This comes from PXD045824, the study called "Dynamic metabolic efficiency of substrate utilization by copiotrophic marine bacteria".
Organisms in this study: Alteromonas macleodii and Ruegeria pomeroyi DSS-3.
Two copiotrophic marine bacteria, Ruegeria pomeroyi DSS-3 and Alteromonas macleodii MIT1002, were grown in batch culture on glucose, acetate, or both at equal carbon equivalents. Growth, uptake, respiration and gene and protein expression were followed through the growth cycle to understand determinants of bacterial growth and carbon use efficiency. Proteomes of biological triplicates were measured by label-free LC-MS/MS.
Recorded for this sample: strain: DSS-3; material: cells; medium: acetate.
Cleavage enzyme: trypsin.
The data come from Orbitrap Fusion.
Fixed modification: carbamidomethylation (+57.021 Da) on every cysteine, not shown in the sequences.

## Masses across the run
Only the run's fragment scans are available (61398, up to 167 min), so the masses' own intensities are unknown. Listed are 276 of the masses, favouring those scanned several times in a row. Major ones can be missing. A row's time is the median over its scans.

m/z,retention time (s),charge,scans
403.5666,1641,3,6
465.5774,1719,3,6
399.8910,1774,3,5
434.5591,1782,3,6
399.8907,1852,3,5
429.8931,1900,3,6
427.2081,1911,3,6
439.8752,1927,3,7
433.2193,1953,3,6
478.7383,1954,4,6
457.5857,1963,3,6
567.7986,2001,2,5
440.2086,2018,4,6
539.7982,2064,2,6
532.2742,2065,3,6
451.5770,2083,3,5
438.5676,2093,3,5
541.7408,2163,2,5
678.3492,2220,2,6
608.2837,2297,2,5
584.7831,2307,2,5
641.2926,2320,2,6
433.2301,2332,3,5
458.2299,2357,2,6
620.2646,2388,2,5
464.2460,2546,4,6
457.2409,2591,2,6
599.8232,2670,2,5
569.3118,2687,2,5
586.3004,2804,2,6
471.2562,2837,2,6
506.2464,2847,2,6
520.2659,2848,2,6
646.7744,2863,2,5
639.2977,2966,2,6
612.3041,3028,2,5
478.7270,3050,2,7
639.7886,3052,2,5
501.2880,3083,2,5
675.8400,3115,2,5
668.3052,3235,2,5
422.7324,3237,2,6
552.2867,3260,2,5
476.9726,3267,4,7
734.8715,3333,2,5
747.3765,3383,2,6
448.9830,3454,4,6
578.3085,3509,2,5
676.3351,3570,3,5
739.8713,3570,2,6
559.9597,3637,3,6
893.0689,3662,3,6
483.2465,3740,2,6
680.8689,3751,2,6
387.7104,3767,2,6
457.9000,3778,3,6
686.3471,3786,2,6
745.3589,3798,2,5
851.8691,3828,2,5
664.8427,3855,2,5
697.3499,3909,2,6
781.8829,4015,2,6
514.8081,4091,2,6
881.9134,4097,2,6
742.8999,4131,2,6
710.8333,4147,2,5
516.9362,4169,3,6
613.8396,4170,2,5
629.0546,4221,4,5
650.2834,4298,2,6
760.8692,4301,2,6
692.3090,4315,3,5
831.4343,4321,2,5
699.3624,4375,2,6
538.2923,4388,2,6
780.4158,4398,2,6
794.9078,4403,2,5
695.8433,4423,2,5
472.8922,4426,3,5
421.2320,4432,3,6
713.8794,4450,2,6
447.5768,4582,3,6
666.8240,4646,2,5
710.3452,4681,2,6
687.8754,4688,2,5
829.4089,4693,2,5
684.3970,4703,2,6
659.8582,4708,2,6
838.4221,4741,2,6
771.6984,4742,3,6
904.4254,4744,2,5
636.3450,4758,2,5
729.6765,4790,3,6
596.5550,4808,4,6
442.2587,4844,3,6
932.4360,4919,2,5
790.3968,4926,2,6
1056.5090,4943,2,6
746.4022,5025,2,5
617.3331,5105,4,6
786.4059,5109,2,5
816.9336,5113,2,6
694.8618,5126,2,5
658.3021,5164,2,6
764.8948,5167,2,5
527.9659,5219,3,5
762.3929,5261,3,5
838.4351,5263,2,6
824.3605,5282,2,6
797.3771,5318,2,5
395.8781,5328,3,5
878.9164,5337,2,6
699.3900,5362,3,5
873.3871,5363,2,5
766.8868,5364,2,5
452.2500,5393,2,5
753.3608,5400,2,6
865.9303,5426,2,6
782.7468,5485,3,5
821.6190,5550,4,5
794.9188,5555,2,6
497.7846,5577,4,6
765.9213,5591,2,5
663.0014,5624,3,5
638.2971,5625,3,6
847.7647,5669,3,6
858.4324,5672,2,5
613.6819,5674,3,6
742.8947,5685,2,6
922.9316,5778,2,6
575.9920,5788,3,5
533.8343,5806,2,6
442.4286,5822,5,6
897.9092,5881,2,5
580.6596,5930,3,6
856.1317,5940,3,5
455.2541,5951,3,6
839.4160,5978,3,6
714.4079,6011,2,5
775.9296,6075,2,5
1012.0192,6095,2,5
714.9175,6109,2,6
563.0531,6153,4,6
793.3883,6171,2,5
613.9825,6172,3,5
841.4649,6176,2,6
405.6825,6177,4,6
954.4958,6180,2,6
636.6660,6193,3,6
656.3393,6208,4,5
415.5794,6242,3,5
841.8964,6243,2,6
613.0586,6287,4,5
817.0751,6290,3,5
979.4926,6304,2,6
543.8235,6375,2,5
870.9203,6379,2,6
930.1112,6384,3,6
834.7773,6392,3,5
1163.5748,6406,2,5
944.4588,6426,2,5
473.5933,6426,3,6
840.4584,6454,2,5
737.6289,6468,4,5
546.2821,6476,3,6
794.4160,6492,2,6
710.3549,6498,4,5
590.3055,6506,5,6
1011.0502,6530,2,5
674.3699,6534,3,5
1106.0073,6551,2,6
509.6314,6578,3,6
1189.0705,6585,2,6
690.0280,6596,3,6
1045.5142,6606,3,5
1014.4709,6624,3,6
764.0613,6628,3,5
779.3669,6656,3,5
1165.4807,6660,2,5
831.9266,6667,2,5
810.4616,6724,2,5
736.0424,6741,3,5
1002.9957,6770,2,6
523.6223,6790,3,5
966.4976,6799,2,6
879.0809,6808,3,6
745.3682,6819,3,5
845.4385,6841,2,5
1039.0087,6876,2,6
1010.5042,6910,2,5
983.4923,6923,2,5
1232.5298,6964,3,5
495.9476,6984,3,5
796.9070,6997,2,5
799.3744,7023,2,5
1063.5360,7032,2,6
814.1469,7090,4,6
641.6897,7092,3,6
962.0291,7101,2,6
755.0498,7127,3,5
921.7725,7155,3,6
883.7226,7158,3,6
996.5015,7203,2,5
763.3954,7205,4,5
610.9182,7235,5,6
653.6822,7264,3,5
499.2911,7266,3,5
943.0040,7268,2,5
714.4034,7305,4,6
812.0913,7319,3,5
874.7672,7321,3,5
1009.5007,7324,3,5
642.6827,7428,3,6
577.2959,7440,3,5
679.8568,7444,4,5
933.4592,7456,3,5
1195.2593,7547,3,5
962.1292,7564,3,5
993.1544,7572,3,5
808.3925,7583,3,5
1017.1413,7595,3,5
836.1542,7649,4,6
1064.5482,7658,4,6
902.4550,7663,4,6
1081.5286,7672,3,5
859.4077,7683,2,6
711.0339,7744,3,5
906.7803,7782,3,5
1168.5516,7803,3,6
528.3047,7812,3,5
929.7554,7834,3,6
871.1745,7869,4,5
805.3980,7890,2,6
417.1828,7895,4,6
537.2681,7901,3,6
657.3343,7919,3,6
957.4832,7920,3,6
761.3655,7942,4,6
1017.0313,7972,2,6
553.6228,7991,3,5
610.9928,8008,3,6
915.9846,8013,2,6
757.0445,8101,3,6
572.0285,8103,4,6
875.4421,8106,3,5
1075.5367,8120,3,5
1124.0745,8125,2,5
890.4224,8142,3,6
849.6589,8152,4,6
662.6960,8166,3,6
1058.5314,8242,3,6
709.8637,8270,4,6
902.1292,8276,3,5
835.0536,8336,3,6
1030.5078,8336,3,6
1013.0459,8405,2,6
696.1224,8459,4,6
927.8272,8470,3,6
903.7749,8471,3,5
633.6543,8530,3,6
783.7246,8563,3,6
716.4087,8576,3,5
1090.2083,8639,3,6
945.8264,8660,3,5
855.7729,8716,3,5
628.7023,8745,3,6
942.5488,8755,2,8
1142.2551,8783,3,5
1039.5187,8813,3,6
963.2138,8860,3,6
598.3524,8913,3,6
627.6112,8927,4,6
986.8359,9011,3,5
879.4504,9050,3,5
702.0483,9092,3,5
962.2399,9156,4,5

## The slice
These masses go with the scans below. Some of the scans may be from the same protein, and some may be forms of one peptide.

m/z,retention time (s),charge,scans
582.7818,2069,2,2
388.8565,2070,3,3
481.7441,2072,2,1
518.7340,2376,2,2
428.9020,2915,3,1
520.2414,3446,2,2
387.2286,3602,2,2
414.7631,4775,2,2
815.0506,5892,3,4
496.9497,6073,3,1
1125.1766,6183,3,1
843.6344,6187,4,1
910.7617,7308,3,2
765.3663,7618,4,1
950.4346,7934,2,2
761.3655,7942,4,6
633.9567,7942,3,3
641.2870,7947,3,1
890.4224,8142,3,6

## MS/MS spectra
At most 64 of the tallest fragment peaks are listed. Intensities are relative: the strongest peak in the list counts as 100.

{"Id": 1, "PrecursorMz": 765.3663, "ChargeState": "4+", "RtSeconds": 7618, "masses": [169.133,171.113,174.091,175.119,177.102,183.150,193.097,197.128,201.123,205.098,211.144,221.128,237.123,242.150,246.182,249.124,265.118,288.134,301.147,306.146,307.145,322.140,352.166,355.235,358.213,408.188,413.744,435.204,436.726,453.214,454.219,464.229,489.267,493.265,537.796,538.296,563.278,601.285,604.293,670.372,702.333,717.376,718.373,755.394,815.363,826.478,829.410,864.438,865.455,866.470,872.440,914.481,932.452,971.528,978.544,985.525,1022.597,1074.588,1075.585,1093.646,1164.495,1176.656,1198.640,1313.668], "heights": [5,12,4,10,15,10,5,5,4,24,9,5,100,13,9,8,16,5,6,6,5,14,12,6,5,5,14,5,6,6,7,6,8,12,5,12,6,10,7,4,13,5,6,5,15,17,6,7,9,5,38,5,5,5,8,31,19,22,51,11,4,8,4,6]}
Explained peaks: a2 at 237.12; y8 at 872.44; y9 at 985.53; b2 at 265.12; b3 at 322.14; y6 at 702.33; y9 2+ at 493.27; y1 at 175.12; y5 at 601.29; int. IFID at 489.27; y12 at 1313.67; y4 at 464.23; y5 2+ at 301.15; y8 2+ at 436.73; int. PIF at 358.21; y11 at 1198.64
Top candidate: TYGFADSDM[+15.9949]DRPIFIDNVLGLTHASMR
Conf.: 0.90
Source protein: 2-oxoglutarate dehydrogenase E1 component (sucA, Q5LXC7)

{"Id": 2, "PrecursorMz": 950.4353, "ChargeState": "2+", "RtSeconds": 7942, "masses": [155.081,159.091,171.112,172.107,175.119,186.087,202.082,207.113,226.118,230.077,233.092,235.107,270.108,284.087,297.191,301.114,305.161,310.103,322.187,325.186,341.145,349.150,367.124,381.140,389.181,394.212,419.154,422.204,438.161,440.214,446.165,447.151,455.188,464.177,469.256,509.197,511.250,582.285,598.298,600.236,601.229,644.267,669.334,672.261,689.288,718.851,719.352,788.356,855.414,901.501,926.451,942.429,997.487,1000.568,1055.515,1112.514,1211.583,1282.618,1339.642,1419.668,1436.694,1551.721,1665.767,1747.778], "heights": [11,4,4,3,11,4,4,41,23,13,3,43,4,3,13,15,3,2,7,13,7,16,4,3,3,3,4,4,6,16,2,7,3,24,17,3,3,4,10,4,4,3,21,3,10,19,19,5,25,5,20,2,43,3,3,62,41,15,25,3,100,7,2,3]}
Explained peaks: y13 at 1436.69; y9 at 1112.51; b2 at 235.11; y8 at 997.49; y10 at 1211.58; a2 at 207.11; y12 at 1339.64; y6 at 855.41; b4 at 464.18; int. PGA at 226.12; y5 at 669.33; y7 at 926.45; y13 2+ isotope at 719.35; y13 2+ at 718.85; y3 at 469.26; int. PGAVD at 440.21; b3 at 349.15; int. AND at 301.11; y11 at 1282.62; int. PGAV at 325.19; int. ND at 230.08; y1 at 175.12; int. PG at 155.08; b7 at 689.29; y4 at 598.30; b4-NH3 at 447.15; int. DPGA at 341.15; y14 at 1551.72; y2 at 322.19; b8 at 788.36; int. DPG at 270.11; b6-NH3 at 601.23; int. AN at 186.09; b6-H2O at 600.24; immonium W at 159.09; int. ND-CO at 202.08; y13-NH3 at 1419.67; y2-NH3 at 305.16; b7-NH3 at 672.26; int. PGAVDA at 511.25; b4-H2O at 446.17; y15 at 1665.77
Top candidate: YANDPGAVDAAWAEFFR
Conf.: 0.99
Source protein: 2-oxoglutarate dehydrogenase E1 component (sucA, Q5LXC7)
Looks chimeric with: AVVAGEYDHLPEGAFYMVGGIDEVIAK (3+), giving b2 at 171.11; y9 at 901.50; b9 at 942.43; y10 at 1000.57; b10 at 1055.52

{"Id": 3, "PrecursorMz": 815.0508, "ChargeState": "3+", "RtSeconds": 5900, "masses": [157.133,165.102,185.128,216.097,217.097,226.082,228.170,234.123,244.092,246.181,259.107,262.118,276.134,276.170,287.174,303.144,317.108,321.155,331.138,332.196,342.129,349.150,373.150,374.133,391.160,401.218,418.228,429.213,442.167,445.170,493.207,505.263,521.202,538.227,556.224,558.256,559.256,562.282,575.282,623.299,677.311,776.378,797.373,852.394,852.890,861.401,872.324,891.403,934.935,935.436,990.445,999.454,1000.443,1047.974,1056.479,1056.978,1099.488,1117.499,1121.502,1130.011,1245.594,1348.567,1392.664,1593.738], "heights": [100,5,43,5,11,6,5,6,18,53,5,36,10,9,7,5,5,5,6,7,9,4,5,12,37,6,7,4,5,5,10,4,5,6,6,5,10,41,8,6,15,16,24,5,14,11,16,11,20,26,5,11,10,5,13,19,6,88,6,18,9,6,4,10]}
Explained peaks: a2 at 157.13; y11 at 1117.50; y2 at 246.18; b2 at 185.13; y6 at 562.28; int. FNE at 391.16; int. FN at 262.12; y18 2+ isotope at 935.44; y16 2+ at 797.37; y18 2+ at 934.94; y20 2+ isotope at 1056.98; y21 2+ at 1130.01; int. NE at 244.09; y8 at 776.38; y7 at 677.31; y17-NH3 2+ at 852.89; y20 2+ at 1056.48; y19 2+ at 999.45; y17 2+ at 861.40; y9 at 891.40; y16 at 1593.74; y11 2+ at 559.26; int. FQ at 276.13; y12 at 1245.59; int. PED at 342.13; int. FK at 276.17; b5 at 575.28; b3 at 332.20; y4 at 418.23; int. PEDVD at 556.22; b21 2+ at 1099.49; y12 2+ at 623.30; int. FN-CO at 234.12; int. NE-H2O at 226.08; int. FNEF at 538.23; y21-NH3 2+ at 1121.50; b5-NH3 at 558.26; y19-H2O 2+ at 990.45; int. FNE-H2O at 373.15; y2-H2O at 228.17; int. NE-CO at 216.10; y17-H2O 2+ at 852.39; y20-NH3 2+ at 1047.97; int. DGSG at 317.11; b4-NH3 at 429.21; int. GGSF at 349.15; y13 at 1392.66; y5 at 505.26
Top candidate: AIFNEFQGGSFKPEDVDGSGDVK
Conf.: 0.99
Source protein: 2-oxoglutarate dehydrogenase E1 component (sucA, Q5LXC7)

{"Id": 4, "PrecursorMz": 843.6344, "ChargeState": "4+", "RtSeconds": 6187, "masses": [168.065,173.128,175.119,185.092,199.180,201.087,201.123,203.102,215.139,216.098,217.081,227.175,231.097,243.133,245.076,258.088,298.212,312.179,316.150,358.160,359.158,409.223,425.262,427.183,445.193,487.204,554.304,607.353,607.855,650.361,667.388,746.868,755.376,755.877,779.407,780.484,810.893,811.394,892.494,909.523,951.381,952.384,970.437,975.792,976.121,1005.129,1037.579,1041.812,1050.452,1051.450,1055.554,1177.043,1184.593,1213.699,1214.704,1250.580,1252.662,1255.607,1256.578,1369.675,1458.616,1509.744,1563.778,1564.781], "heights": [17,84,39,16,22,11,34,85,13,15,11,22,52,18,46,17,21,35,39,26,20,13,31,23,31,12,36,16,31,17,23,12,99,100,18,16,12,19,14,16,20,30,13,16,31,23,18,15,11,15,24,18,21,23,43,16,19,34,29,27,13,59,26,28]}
Explained peaks: a2 at 203.10; b2 at 231.10; y1 at 175.12; y10 at 1255.61; y25 3+ isotope at 976.12; y13 isotope at 1564.78; y11 at 1369.68; y13 at 1563.78; y8 at 1055.55; y9 at 1184.59; b3 at 359.16; y6 at 779.41; y5 at 650.36; y25 3+ at 975.79; y7 at 892.49; y3 at 409.22
Top candidate: TEQSPNSQFHASSFMQGHNAEYLEQLYAR as its M+1 isotope
Conf.: 0.75
Other possibilities: TEQSPNSQFHASSFMQ[+0.9840]GHNAEYLEQLYAR (0.05); something else (0.20)
The extra dalton could be deamidation or an isotope peak.
Source protein: 2-oxoglutarate dehydrogenase E1 component (sucA, Q5LXC7)

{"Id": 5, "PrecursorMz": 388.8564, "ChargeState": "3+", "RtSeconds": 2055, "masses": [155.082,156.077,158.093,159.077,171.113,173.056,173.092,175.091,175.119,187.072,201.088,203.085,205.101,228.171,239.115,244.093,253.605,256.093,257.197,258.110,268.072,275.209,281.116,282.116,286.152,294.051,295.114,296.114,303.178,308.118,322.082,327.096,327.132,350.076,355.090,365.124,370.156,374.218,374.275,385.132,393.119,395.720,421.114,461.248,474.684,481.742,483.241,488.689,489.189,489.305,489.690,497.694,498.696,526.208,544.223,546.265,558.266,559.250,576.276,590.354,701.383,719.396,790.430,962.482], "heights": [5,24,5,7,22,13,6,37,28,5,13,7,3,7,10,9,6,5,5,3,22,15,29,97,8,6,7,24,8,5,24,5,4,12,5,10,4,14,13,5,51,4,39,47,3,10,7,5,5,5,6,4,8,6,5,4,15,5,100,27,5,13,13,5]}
Explained peaks: a2 at 175.09; y5 at 590.35; y2 at 275.21; y7 at 790.43; y6 at 719.40; y3 at 374.28; y9 2+ at 481.74; b2 at 203.09; y9 at 962.48; y6-H2O at 701.38; y4 at 489.31; y2-H2O at 257.20; y7 2+ at 395.72
Top candidate: AMGDAETDVKK
Conf.: 0.99
Source protein: 2-oxoglutarate dehydrogenase E1 component (sucA, Q5LXC7)

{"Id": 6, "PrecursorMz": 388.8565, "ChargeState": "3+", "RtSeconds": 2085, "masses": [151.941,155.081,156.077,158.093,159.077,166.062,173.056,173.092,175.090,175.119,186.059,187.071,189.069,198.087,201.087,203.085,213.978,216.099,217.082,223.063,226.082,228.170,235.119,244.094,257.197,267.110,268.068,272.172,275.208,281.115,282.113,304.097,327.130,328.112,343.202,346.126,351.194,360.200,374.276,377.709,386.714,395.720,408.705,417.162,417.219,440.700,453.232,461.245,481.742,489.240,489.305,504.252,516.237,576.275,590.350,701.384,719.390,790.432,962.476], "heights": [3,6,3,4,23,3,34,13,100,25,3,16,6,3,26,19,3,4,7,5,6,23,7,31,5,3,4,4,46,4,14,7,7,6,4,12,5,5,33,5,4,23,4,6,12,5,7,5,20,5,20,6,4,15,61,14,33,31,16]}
The same precursor as scan 5. Shared peaks include scan 5's y3, y4, y5, y6, y7, y7 2+, y9 and y9 2+.
Explained peaks: a2 at 175.09; y5 at 590.35; y2 at 275.21; int. GD at 173.06; y6 at 719.39; y3 at 374.28; y7 at 790.43; int. GDA at 244.09; int. AE at 201.09; y7 2+ at 395.72; int. DA-CO at 159.08; int. VK at 228.17; y4 at 489.31; y9 2+ at 481.74; b2 at 203.09; y9 at 962.48; int. DA at 187.07; y6-H2O at 701.38; int. AE-CO at 173.09; int. ETD at 346.13; y8 2+ at 453.23; int. TD at 217.08; int. MGD at 304.10; int. ETD-H2O at 328.11; int. DAET at 417.16; int. MG at 189.07; y6 2+ at 360.20; y6-H2O 2+ at 351.19; y2-H2O at 257.20; y7-H2O 2+ at 386.71
Top candidate: AMGDAETDVKK
Conf.: 0.99
Source protein: 2-oxoglutarate dehydrogenase E1 component (sucA, Q5LXC7)

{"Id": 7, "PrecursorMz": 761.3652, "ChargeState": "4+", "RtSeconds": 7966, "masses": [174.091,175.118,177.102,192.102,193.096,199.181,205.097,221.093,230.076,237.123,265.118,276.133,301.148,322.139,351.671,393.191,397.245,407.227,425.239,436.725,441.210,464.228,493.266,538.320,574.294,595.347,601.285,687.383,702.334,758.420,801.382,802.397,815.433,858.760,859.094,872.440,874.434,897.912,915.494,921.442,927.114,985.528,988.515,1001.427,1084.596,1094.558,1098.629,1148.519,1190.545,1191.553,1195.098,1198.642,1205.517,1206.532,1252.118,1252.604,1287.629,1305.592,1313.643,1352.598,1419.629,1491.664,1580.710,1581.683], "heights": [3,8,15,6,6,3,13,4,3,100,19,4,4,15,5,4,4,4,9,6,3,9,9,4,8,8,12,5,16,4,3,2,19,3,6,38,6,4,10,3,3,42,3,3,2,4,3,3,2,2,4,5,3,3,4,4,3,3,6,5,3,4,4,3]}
Compared with scan 1, this peptide measures about 16.00 Da lighter. The peaks in common include scan 1's y5 2+, y6, y8, y8 2+, y9, y9 2+, y11 and y12.
Explained peaks: a2 at 237.12; y9 at 985.53; y8 at 872.44; b2 at 265.12; y7 at 815.43; y6 at 702.33; b3 at 322.14; int. GF-CO at 177.10; int. GF at 205.10; y5 at 601.29; y9 2+ at 493.27; y4 at 464.23; y1 at 175.12; int. YG-CO at 193.10; y12 at 1313.64; y8 2+ at 436.73; y23 3+ isotope at 859.09; y11 at 1198.64; y6 2+ at 351.67; int. GFA at 276.13; y5 2+ at 301.15; y3 at 393.19; int. YG at 221.09; y22 2+ at 1252.12; int. DN at 230.08; y23 2+ at 1287.63; y23 3+ at 858.76; y10 at 1084.60
Top candidate: TYGFADSDMDRPIFIDNVLGLTHASMR
Conf.: 0.99
Source protein: 2-oxoglutarate dehydrogenase E1 component (sucA, Q5LXC7)

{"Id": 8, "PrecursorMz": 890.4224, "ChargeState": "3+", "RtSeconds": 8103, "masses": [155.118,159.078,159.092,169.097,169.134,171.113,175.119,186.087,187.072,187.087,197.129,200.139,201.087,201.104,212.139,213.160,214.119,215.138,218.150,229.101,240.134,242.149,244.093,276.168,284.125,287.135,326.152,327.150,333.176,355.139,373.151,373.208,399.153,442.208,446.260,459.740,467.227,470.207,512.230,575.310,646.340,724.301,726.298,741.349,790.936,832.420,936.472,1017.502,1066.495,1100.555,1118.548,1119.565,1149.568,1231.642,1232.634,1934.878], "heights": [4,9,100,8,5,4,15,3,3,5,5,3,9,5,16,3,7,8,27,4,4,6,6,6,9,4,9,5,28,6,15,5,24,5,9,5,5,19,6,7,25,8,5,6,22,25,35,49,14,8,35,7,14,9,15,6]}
Explained peaks: immonium W at 159.09; y9 at 1017.50; y10 at 1118.55; y3 at 333.18; y2 at 218.15; y7 at 832.42; y6 at 646.34; int. PADD at 399.15; b4 at 470.21; b3 at 373.15; int. PAD at 284.13; y4 at 446.26; a2 at 159.08; int. AE at 201.09; int. PPM at 326.15; y11 at 1231.64; int. PA at 169.10; int. LT at 215.14; y5 at 575.31; int. WPPM at 512.23; b3-H2O at 355.14; int. GAL at 242.15; int. LT-H2O at 197.13; a4 at 442.21; int. PM-CO at 201.10; int. PM at 229.10; int. TGQ at 287.14; y2-H2O at 200.14; b2 at 187.07; int. GQ at 186.09
Top candidate: ADWPPMPADDLTGALTGQWAEIDAK
Conf.: 0.99
Source protein: 2-oxoglutarate dehydrogenase E1 component (sucA, Q5LXC7)

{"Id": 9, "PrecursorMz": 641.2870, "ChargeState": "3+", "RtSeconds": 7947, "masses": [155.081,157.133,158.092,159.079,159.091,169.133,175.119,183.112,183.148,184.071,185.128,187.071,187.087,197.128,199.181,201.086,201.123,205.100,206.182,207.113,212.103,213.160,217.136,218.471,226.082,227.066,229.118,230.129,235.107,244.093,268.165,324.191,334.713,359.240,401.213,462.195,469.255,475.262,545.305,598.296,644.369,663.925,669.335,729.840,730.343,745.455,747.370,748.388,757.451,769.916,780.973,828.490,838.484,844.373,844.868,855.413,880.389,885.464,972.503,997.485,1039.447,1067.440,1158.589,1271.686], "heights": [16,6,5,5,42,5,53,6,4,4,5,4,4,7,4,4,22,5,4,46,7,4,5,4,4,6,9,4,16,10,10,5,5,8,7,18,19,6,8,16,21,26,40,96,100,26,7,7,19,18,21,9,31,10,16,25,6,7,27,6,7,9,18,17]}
Against scan 2, the neutral mass is about 21.98 Da heavier. Recurring here: that scan's b2, y1, y3, y4, y5, y6 and y8. Shifted by that mass, divided by the ion's charge: scan 2's y13 2+ to 729.84.
Explained peaks: y13 2+ isotope at 730.34; y13 2+ at 729.84; y1 at 175.12; a2 at 207.11; immonium W at 159.09; y5 at 669.34; y6 at 855.41; y3 at 469.26; int. PGAVD[+21.9819] at 462.20; y15 2+ isotope at 844.87; y4 at 598.30; b2 at 235.11; y15 2+ at 844.37; b11 at 1067.44; a11 at 1039.45; y8 at 997.49; y1-NH3 at 158.09
Top candidate: YANDPGAVDAAWAEFFR with a sodium ion in place of a proton (+21.982 Da); the site is not settled
Conf.: 0.90
Source protein: 2-oxoglutarate dehydrogenase E1 component (sucA, Q5LXC7)

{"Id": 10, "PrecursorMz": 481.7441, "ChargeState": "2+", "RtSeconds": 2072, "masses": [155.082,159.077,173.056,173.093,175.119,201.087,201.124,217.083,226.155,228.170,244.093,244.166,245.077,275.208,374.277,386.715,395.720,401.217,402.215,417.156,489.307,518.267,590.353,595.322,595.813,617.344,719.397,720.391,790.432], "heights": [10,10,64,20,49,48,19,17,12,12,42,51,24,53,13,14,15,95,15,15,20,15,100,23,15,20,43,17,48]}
Relative to scan 5, the neutral mass is about 202.07 Da lighter. Recurring here: scan 5's y2, y3, y4, y5, y6, y7 and y7 2+.
Explained peaks: y5 at 590.35; b2 at 173.06; y2 at 275.21; y7 at 790.43; int. AE at 201.09; y6 at 719.40; b3 at 244.09; y4 at 489.31; int. AE-CO at 173.09; int. TD at 217.08; y7 2+ at 395.72; y7-H2O 2+ at 386.72; y3 at 374.28; int. VK at 228.17
Top candidate: GDAETDVKK
Conf.: 0.99
Source protein: 2-oxoglutarate dehydrogenase E1 component (sucA, Q5LXC7)

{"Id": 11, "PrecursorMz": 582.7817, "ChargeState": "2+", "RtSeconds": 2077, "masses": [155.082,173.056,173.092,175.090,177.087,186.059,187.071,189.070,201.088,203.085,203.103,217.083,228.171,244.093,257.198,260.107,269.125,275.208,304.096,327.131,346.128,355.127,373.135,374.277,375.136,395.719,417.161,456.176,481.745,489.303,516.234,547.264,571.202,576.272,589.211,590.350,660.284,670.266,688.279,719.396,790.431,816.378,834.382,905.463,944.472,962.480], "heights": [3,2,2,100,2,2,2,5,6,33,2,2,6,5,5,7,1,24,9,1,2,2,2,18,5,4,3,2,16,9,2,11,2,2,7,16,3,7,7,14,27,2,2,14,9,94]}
Same neutral mass as scan 6, in a different charge state and at about the same time. The peaks in common include scan 6's y3, y4, y5, y6, y7, y7 2+, y9 and y9 2+.
Explained peaks: a2 at 175.09; y9 at 962.48; b2 at 203.09; y7 at 790.43; y2 at 275.21; y3 at 374.28; y9 2+ at 481.75; y5 at 590.35; y8 at 905.46; y6 at 719.40; y10 2+ at 547.26; int. MGD at 304.10; y9-H2O at 944.47; y4 at 489.30; b3 at 260.11; int. VK at 228.17; int. AE at 201.09; y2-H2O at 257.20; b4 at 375.14; int. GDA at 244.09; int. MG at 189.07; y7 2+ at 395.72; int. DAET at 417.16; int. ETD at 346.13; int. DA at 187.07; int. GDAE at 373.14; int. TD at 217.08; int. AE-CO at 173.09; int. GD at 173.06
Top candidate: AMGDAETDVKK
Conf.: 0.99
Source protein: 2-oxoglutarate dehydrogenase E1 component (sucA, Q5LXC7)

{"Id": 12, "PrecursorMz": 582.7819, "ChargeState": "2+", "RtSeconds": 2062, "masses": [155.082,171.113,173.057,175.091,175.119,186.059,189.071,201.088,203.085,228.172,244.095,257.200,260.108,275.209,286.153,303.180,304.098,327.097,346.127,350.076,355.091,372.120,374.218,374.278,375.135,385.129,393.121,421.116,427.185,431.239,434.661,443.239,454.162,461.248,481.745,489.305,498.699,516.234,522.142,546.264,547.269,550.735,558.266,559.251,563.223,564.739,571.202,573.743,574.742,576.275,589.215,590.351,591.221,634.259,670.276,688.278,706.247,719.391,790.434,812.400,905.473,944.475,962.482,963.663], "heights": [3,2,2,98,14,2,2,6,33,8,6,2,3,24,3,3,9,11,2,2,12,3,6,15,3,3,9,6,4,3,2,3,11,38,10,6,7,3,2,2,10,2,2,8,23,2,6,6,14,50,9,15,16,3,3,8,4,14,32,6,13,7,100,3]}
The same precursor as scan 11 and at about the same time. Recurring here: scan 11's y3, y4, y5, y6, y7, y9, y9 2+ and y10 2+.
Explained peaks: y9 at 962.48; a2 at 175.09; b2 at 203.09; y7 at 790.43; y2 at 275.21; y5 at 590.35; y3 at 374.28; y6 at 719.39; y10 2+ at 547.27; y9 2+ at 481.75; int. MGD at 304.10; int. VK at 228.17; y9-H2O at 944.48; int. AE at 201.09; y4 at 489.31; int. GDA at 244.10; b4 at 375.14; b3 at 260.11; int. MG at 189.07; int. ETD at 346.13; int. GD at 173.06; y2-H2O at 257.20
Top candidate: AMGDAETDVKK
Conf.: 0.99
Source protein: 2-oxoglutarate dehydrogenase E1 component (sucA, Q5LXC7)

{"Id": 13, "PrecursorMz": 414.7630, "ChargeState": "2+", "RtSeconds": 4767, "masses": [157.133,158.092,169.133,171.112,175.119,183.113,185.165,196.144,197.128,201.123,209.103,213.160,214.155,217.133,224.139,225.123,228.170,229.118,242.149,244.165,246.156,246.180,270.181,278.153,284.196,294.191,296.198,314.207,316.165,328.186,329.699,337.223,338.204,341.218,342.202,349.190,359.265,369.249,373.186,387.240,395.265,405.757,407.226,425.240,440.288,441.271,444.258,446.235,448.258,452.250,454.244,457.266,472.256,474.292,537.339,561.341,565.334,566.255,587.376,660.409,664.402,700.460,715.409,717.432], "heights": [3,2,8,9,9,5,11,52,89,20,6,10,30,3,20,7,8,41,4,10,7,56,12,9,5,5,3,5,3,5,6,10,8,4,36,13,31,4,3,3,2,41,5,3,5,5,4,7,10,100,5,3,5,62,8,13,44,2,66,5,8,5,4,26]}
Explained peaks: b4-H2O at 452.25; y5 at 587.38; y4 at 474.29; y2 at 246.18; b5-H2O at 565.33; int. LD at 229.12; prec-H2O 2+ at 405.76; int. ILD at 342.20; y3 at 359.27; a2 at 214.16; int. LD-CO at 201.12; b2-H2O at 224.14; int. IV-CO at 185.17; b3-H2O at 337.22; int. IV at 213.16; b6-H2O at 664.40; b3-NH3 at 338.20; y2-H2O at 228.17; b2-NH3 at 225.12; int. LDIV at 441.27; y6 at 700.46; y5 2+ at 294.19; int. DIV at 328.19; b2 at 242.15; y4-NH3 at 457.27
Top candidate: QILDIVK
Conf.: 0.50
Other possibilities: QIIDIVK (0.50)
I/L variants: identical fragment masses.
Source protein: 2-oxoglutarate dehydrogenase E1 component (sucA, Q5LXC7)
Looks chimeric with: IGVLVAMK (2+), giving b2 at 171.11; b3 at 270.18; y2 at 278.15; y3 at 349.19; y4 at 448.26; y5 at 561.34; y6 at 660.41; y7 at 717.43

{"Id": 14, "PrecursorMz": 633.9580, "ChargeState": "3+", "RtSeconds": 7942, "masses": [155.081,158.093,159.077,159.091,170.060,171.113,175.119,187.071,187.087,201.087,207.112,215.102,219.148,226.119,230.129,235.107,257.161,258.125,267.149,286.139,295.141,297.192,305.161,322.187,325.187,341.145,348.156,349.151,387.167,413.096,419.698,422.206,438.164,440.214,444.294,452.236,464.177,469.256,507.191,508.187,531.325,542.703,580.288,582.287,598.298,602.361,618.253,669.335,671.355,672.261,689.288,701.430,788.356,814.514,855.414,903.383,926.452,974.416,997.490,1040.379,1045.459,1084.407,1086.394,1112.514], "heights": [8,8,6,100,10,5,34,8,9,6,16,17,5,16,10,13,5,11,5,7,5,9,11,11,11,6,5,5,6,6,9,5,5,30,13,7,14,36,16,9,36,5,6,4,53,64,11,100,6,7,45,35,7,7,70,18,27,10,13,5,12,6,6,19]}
The same neutral mass as scan 2, in a different charge state and at about the same time. Recurring here: that scan's y2, y3, y4, y5, y6, y7, y8 and y9.
Explained peaks: immonium W at 159.09; y5 at 669.34; y6 at 855.41; y4 at 598.30; b7 at 689.29; y3 at 469.26; y1 at 175.12; int. PGAVD at 440.21; y7 at 926.45; y9 at 1112.51; b9 at 903.38; int. VD at 215.10; a2 at 207.11; int. PGA at 226.12; b4 at 464.18; b2 at 235.11; y8 at 997.49; b11 at 1045.46; int. AW at 258.13; b6 at 618.25; y2 at 322.19; int. PGAV at 325.19; y2-NH3 at 305.16; int. AW-CO at 230.13; b10 at 974.42; y6-NH3 2+ at 419.70; int. DA at 187.07; int. PG at 155.08; y1-NH3 at 158.09; int. AVD at 286.14; b8 at 788.36; b7-NH3 at 672.26; int. AE at 201.09; int. DA-CO at 159.08; y4-H2O at 580.29; int. DPGA at 341.15; int. WAE at 387.17; b3 at 349.15; int. AEF at 348.16; int. AV at 171.11
Top candidate: YANDPGAVDAAWAEFFR
Conf.: 0.99
Source protein: 2-oxoglutarate dehydrogenase E1 component (sucA, Q5LXC7)

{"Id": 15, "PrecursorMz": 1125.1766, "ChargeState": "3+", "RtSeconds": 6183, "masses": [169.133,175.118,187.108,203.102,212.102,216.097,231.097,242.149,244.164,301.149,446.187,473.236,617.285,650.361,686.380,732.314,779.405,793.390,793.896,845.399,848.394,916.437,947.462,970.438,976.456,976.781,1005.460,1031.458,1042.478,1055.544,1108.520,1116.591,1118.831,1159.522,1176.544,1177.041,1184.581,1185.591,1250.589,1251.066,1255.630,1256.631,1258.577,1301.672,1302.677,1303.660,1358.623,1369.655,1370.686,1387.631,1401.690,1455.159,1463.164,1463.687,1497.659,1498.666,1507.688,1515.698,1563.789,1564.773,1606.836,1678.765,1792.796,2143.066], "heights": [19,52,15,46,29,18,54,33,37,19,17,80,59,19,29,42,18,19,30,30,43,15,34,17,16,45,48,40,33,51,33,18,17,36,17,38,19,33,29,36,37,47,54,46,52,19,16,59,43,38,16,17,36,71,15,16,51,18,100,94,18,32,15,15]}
Explained peaks: b2 at 231.10; y1 at 175.12; y8 at 1055.54; y10 isotope at 1256.63; a2 at 203.10; y20 2+ isotope at 1177.04; y10 at 1255.63; y25 2+ at 1463.16; y9 isotope at 1185.59; y5 at 650.36; y9 at 1184.58; y6 at 779.41; y20 2+ at 1176.54; b4 at 446.19; y16-H2O 2+ at 976.46
Top candidate: TEQSPNSQFHASSFMQGHNAEYLEQLYAR as its M+3 isotope
Conf.: 0.75
Other possibilities: TEQSPNSQFHASSFMQ[+0.9840]GHNAEYLEQLYAR as its M+2 isotope (0.05); something else (0.20)
The extra dalton could be deamidation or an isotope peak.
Source protein: 2-oxoglutarate dehydrogenase E1 component (sucA, Q5LXC7)

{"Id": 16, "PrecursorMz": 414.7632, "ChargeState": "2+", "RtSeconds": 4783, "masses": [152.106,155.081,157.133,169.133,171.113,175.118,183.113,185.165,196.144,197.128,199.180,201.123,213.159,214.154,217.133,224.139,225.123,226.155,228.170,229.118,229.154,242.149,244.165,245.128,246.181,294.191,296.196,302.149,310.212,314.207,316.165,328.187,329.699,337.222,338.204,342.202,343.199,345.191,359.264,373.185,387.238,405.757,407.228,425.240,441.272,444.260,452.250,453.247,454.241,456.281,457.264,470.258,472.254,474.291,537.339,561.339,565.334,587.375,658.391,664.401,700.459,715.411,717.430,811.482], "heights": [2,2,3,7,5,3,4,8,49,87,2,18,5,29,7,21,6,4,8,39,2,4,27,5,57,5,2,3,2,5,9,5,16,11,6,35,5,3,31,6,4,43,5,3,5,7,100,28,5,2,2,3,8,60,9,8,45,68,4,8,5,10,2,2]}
Explained peaks: b4-H2O at 452.25; y5 at 587.38; y4 at 474.29; y2 at 246.18; b5-H2O at 565.33; prec-H2O 2+ at 405.76; int. LD at 229.12; int. ILD at 342.20; y3 at 359.26; a2 at 214.15; b2-H2O at 224.14; int. LD-CO at 201.12; b3-H2O at 337.22; int. IV-CO at 185.17; y2-H2O at 228.17; b6-H2O at 664.40; b3-NH3 at 338.20; b2-NH3 at 225.12; int. IV at 213.16; int. LDIV at 441.27; y6 at 700.46; int. DIV at 328.19; y5 2+ at 294.19; b2 at 242.15; b4 at 470.26; y4-NH3 at 457.26; y2-NH3 at 229.15; y4-H2O at 456.28
Top candidate: QILDIVK
Conf.: 0.50
Other possibilities: QIIDIVK (0.50)
I/L variants: identical fragment masses.
Source protein: 2-oxoglutarate dehydrogenase E1 component (sucA, Q5LXC7)

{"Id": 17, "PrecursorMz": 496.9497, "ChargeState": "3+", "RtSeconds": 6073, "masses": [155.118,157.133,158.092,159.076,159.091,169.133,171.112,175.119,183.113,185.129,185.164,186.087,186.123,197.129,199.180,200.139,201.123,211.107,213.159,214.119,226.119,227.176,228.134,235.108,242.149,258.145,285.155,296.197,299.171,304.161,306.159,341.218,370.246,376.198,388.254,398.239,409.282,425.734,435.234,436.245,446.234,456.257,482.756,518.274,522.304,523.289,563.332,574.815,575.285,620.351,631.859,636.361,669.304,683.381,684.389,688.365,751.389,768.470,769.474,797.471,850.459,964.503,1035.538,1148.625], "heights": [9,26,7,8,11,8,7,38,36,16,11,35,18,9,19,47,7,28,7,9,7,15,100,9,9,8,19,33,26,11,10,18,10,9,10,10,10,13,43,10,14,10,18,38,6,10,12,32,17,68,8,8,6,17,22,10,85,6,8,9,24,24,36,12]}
Explained peaks: b2 at 228.13; y6 at 751.39; y5 at 620.35; a2 at 200.14; y3 at 435.23; y9 2+ at 518.27; y1 at 175.12; y9 at 1035.54; int. AN at 186.09; y10 2+ at 574.82; b2-NH3 at 211.11; int. LA-CO at 157.13; int. LAN at 299.17; y7 at 850.46; y8 at 964.50; int. ANV at 285.16; int. IL-CO at 199.18; int. GK at 186.12; b3 at 341.22; y8 2+ at 482.76; int. LA at 185.13; int. IL at 227.18; y7 2+ at 425.73; y10 at 1148.63; y4 at 563.33; int. LANV at 398.24; y6 2+ at 376.20; int. NV at 214.12; y1-NH3 at 158.09
Top candidate: LNILANVMGKPYR
Conf.: 0.99
Source protein: 2-oxoglutarate dehydrogenase E1 component (sucA, Q5LXC7)

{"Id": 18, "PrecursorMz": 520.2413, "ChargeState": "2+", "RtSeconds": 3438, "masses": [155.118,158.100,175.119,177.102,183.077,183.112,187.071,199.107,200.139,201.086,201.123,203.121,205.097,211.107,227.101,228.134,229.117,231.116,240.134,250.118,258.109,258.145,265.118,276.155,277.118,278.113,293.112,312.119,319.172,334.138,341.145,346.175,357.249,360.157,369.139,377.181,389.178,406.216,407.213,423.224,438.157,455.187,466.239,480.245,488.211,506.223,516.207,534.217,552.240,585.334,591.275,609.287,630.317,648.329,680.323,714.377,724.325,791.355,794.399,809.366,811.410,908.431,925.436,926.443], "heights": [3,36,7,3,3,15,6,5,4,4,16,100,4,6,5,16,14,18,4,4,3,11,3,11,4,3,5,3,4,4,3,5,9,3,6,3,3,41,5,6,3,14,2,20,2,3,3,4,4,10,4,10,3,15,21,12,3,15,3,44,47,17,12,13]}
Explained peaks: a2 at 203.12; y7 at 809.37; y6 at 680.32; y4 at 480.25; b2 at 231.12; y8 at 908.43; int. VE-CO at 201.12; y7-H2O at 791.36; int. VE at 229.12; y2-H2O at 258.15; y2 at 276.16; y5 at 609.29; y3 at 423.22; int. VE-H2O at 211.11; int. EG at 187.07; int. EA at 201.09; int. GF at 205.10; int. EGF at 334.14; y5-H2O at 591.28; int. FE at 277.12; b3 at 360.16; int. EA-H2O at 183.08; int. GF-CO at 177.10; int. AEG at 258.11
Top candidate: MVEAEGFEK
Conf.: 0.99
Source protein: 2-oxoglutarate dehydrogenase E1 component (sucA, Q5LXC7)

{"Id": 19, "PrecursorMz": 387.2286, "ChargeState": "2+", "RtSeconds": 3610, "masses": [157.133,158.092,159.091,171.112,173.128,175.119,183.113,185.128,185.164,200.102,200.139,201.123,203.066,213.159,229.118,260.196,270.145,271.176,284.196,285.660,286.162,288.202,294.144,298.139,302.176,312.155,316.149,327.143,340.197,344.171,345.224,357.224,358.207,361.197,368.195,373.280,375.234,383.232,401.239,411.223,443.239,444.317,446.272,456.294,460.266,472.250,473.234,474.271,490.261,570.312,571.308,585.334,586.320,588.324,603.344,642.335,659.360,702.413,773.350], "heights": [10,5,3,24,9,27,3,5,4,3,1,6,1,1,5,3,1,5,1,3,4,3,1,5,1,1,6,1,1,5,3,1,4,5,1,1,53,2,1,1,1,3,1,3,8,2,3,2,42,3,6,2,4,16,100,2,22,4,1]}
Explained peaks: y5 at 603.34; y3 at 375.23; y4 at 490.26; y1 at 175.12; b2 at 171.11; int. SI-CO at 173.13; int. SI at 201.12; int. LDS at 316.15; y1-NH3 at 158.09; int. LDS-H2O at 298.14; y2-NH3 at 271.18; int. LD at 229.12; y5-NH3 at 586.32; y3-NH3 at 358.21; y6 at 702.41; int. VL-CO at 185.16; int. SI-H2O at 183.11; y4-NH3 at 473.23; y2 at 288.20; y4-H2O at 472.25; y5-H2O at 585.33; y3-H2O at 357.22; int. VL at 213.16; b3 at 284.20; int. DS at 203.07; y5 2+ at 302.18
Top candidate: AVLDSIR
Conf.: 0.99
Source protein: 2-oxoglutarate dehydrogenase E1 component (sucA, Q5LXC7)

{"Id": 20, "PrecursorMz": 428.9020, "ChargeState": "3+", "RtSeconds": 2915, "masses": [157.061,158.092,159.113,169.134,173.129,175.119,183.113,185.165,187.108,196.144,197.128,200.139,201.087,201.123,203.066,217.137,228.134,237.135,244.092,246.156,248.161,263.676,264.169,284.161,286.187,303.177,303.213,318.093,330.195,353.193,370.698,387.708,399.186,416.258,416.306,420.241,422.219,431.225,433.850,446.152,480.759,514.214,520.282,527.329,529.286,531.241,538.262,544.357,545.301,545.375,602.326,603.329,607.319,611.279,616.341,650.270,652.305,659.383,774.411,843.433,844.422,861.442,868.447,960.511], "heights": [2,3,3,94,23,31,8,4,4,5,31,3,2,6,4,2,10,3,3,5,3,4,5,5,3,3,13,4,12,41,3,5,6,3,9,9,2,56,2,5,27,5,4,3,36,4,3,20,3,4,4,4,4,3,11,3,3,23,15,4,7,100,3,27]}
Explained peaks: y7 at 861.44; int. VP-CO at 169.13; y7 2+ at 431.23; y9 3+ at 353.19; y9 2+ at 529.29; int. VP at 197.13; y1 at 175.12; y8 2+ at 480.76; y8 at 960.51; y5 at 659.38; y4 at 544.36; y6 at 774.41; y2 at 303.21; y5 2+ at 330.20; b3 at 228.13; y7-NH3 at 844.42; int. PVSD at 399.19; y6 2+ at 387.71; int. PVSDD at 514.21; int. PVS at 284.16; y4-NH3 2+ at 264.17; int. SDDQ at 446.15; int. SD at 203.07; y9-H2O 2+ at 520.28; int. VS at 187.11; y7-H2O at 843.43; int. SDD at 318.09; y2-NH3 at 286.19; y4-NH3 at 527.33; int. VS-CO at 159.11; int. DQ at 244.09; a3 at 200.14; y1-NH3 at 158.09; y7-H2O 2+ at 422.22
Top candidate: AGVPVSDDQIKR
Conf.: 0.99
Source protein: 2-oxoglutarate dehydrogenase E1 component (sucA, Q5LXC7)

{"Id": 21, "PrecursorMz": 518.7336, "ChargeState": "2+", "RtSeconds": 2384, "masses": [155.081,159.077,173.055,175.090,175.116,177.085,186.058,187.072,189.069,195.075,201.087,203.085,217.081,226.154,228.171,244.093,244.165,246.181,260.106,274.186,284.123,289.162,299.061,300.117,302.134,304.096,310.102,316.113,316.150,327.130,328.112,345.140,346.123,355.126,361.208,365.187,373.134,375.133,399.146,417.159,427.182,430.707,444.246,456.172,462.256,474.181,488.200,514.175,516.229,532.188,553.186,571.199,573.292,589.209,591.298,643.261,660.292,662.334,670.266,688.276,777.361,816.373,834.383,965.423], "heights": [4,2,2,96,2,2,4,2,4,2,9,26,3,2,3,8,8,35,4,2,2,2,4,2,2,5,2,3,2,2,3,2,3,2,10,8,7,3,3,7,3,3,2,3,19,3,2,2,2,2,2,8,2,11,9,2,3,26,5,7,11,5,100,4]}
Against scan 5, the neutral mass is about 128.09 Da lighter. The peaks in common include scan 5's b2. Moved by the same mass: scan 5's y3 to 246.18 (y2 here), y4 to 361.21 (y3 here), y5 to 462.26 (y4 here), y6 to 591.30 (y5 here), y7 to 662.33 (y6 here).
Explained peaks: y8 at 834.38; a2 at 175.09; y2 at 246.18; y6 at 662.33; b2 at 203.09; y4 at 462.26; y7 at 777.36; y3 at 361.21; int. AE at 201.09; y5 at 591.30; int. GDA at 244.09; int. GDAE at 373.13; int. DAET at 417.16; y8-H2O at 816.37; int. MGD at 304.10; y9 at 965.42; b3 at 260.11; int. MG at 189.07; int. ETD at 346.12; y2-H2O at 228.17; int. ETD-H2O at 328.11; int. TD at 217.08; b4 at 375.13; int. DAE at 316.11; int. DA at 187.07; int. AET at 302.13; y5-H2O at 573.29; int. GD at 173.06; int. DA-CO at 159.08; int. AET-H2O at 284.12; int. TDV at 316.15; y4-H2O at 444.25
Top candidate: AMGDAETDVK
Conf.: 0.99
Source protein: 2-oxoglutarate dehydrogenase E1 component (sucA, Q5LXC7)

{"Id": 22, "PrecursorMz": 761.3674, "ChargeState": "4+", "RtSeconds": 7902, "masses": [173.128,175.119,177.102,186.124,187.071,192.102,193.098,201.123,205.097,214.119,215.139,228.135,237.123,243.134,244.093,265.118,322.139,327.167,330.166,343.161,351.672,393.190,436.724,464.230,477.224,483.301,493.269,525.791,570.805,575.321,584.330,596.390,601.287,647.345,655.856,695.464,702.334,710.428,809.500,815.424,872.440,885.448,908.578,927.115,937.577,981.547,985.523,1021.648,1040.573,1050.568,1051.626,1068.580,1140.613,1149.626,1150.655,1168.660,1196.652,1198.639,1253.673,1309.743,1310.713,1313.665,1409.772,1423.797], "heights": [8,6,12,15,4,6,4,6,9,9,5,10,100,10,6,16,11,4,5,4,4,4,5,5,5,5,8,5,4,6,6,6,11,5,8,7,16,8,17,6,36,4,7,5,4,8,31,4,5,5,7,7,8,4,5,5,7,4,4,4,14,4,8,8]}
The same precursor as scan 7. Recurring here: scan 7's y6 2+, y7, y8, y8 2+, y9, y9 2+, y11 and y12.
Explained peaks: a2 at 237.12; y8 at 872.44; y9 at 985.52; b2 at 265.12; y6 at 702.33; int. NV-CO at 186.12; int. GF-CO at 177.10; y5 at 601.29; b3 at 322.14; int. NV at 214.12; int. GF at 205.10; y9 2+ at 493.27; y7 at 815.42; y1 at 175.12; y8 2+ at 436.72; y4 at 464.23; int. LT at 215.14; y12 at 1313.67; y11 at 1198.64; y6-NH3 2+ at 343.16; int. AD at 187.07; y3 at 393.19; y6 2+ at 351.67
Top candidate: TYGFADSDMDRPIFIDNVLGLTHASMR
Conf.: 0.99
Source protein: 2-oxoglutarate dehydrogenase E1 component (sucA, Q5LXC7)

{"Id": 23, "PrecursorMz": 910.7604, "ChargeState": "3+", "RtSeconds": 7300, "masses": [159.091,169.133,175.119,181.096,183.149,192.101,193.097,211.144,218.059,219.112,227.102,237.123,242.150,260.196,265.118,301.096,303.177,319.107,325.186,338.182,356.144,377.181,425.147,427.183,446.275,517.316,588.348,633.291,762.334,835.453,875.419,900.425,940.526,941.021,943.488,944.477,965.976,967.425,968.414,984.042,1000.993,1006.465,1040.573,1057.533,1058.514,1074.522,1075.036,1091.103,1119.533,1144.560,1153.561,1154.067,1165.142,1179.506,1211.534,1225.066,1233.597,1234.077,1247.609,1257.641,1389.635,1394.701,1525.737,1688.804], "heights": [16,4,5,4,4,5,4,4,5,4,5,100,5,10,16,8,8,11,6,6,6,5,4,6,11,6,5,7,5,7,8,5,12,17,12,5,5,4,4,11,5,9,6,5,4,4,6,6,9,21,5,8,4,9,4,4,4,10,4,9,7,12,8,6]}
Explained peaks: a2 at 237.12; y10 at 1144.56; immonium W at 159.09; b2 at 265.12; y8 at 943.49; y12 at 1394.70; y3 at 446.28; int. CGT at 319.11; y2 at 260.20; y11 at 1257.64; int. CGT-H2O at 301.10; y13 at 1525.74; y20 2+ isotope at 1154.07; int. HIS at 338.18; int. PEE at 356.14; y4 at 517.32; y14 at 1688.80; int. PEEA at 427.18; int. LQ at 242.15; y5 at 588.35; int. CG at 218.06; y9 at 1057.53; int. PE at 227.10; y20 2+ at 1153.56; y17 2+ at 1000.99; int. GTFA at 377.18; y15-NH3 2+ at 900.43; y21-NH3 2+ at 1225.07; int. FA at 219.11; y18 2+ at 1074.52; b3 at 425.15
Top candidate: TYCGTFALQYMHISNPEEAAWLK
Conf.: 0.99
Source protein: 2-oxoglutarate dehydrogenase E1 component (sucA, Q5LXC7)

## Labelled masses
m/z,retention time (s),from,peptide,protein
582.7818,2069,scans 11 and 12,AMGDAETDVKK,sucA
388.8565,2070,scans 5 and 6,AMGDAETDVKK,sucA
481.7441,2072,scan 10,GDAETDVKK,sucA
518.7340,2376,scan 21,AMGDAETDVK,sucA
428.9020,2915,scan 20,AGVPVSDDQIKR,sucA
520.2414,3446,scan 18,MVEAEGFEK,sucA
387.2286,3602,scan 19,AVLDSIR,sucA
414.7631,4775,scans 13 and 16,QILDIVK (I or L uncertain),sucA
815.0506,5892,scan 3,AIFNEFQGGSFKPEDVDGSGDVK,sucA
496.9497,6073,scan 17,LNILANVMGKPYR,sucA
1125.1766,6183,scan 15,TEQSPNSQFHASSFMQGHNAEYLEQLYAR as its M+3 isotope (uncertain),sucA
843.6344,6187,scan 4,TEQSPNSQFHASSFMQGHNAEYLEQLYAR as its M+1 isotope (uncertain),sucA
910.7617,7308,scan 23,TYCGTFALQYMHISNPEEAAWLK,sucA
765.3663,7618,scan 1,TYGFADSDM[+15.9949]DRPIFIDNVLGLTHASMR,sucA
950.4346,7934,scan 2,YANDPGAVDAAWAEFFR,sucA
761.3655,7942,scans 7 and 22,TYGFADSDMDRPIFIDNVLGLTHASMR,sucA
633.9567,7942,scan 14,YANDPGAVDAAWAEFFR,sucA
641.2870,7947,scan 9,YANDPGAVDAAWAEFFR with a sodium ion in place of a proton (+21.982 Da) (unlocalised),sucA
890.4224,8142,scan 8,ADWPPMPADDLTGALTGQWAEIDAK,sucA

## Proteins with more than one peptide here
- Scans 1, 2, 3, 4, 5, 6, 7, 8, 9, 10, 11, 12, 13, 14, 15, 16, 17, 18, 19, 20, 21, 22 and 23: 14 peptides of 2-oxoglutarate dehydrogenase E1 component (sucA, Q5LXC7). These scans cover residues 2-58, 68-92, 105-123, 159-192, 194-216, 240-248 and 297-332 of its 985 residues.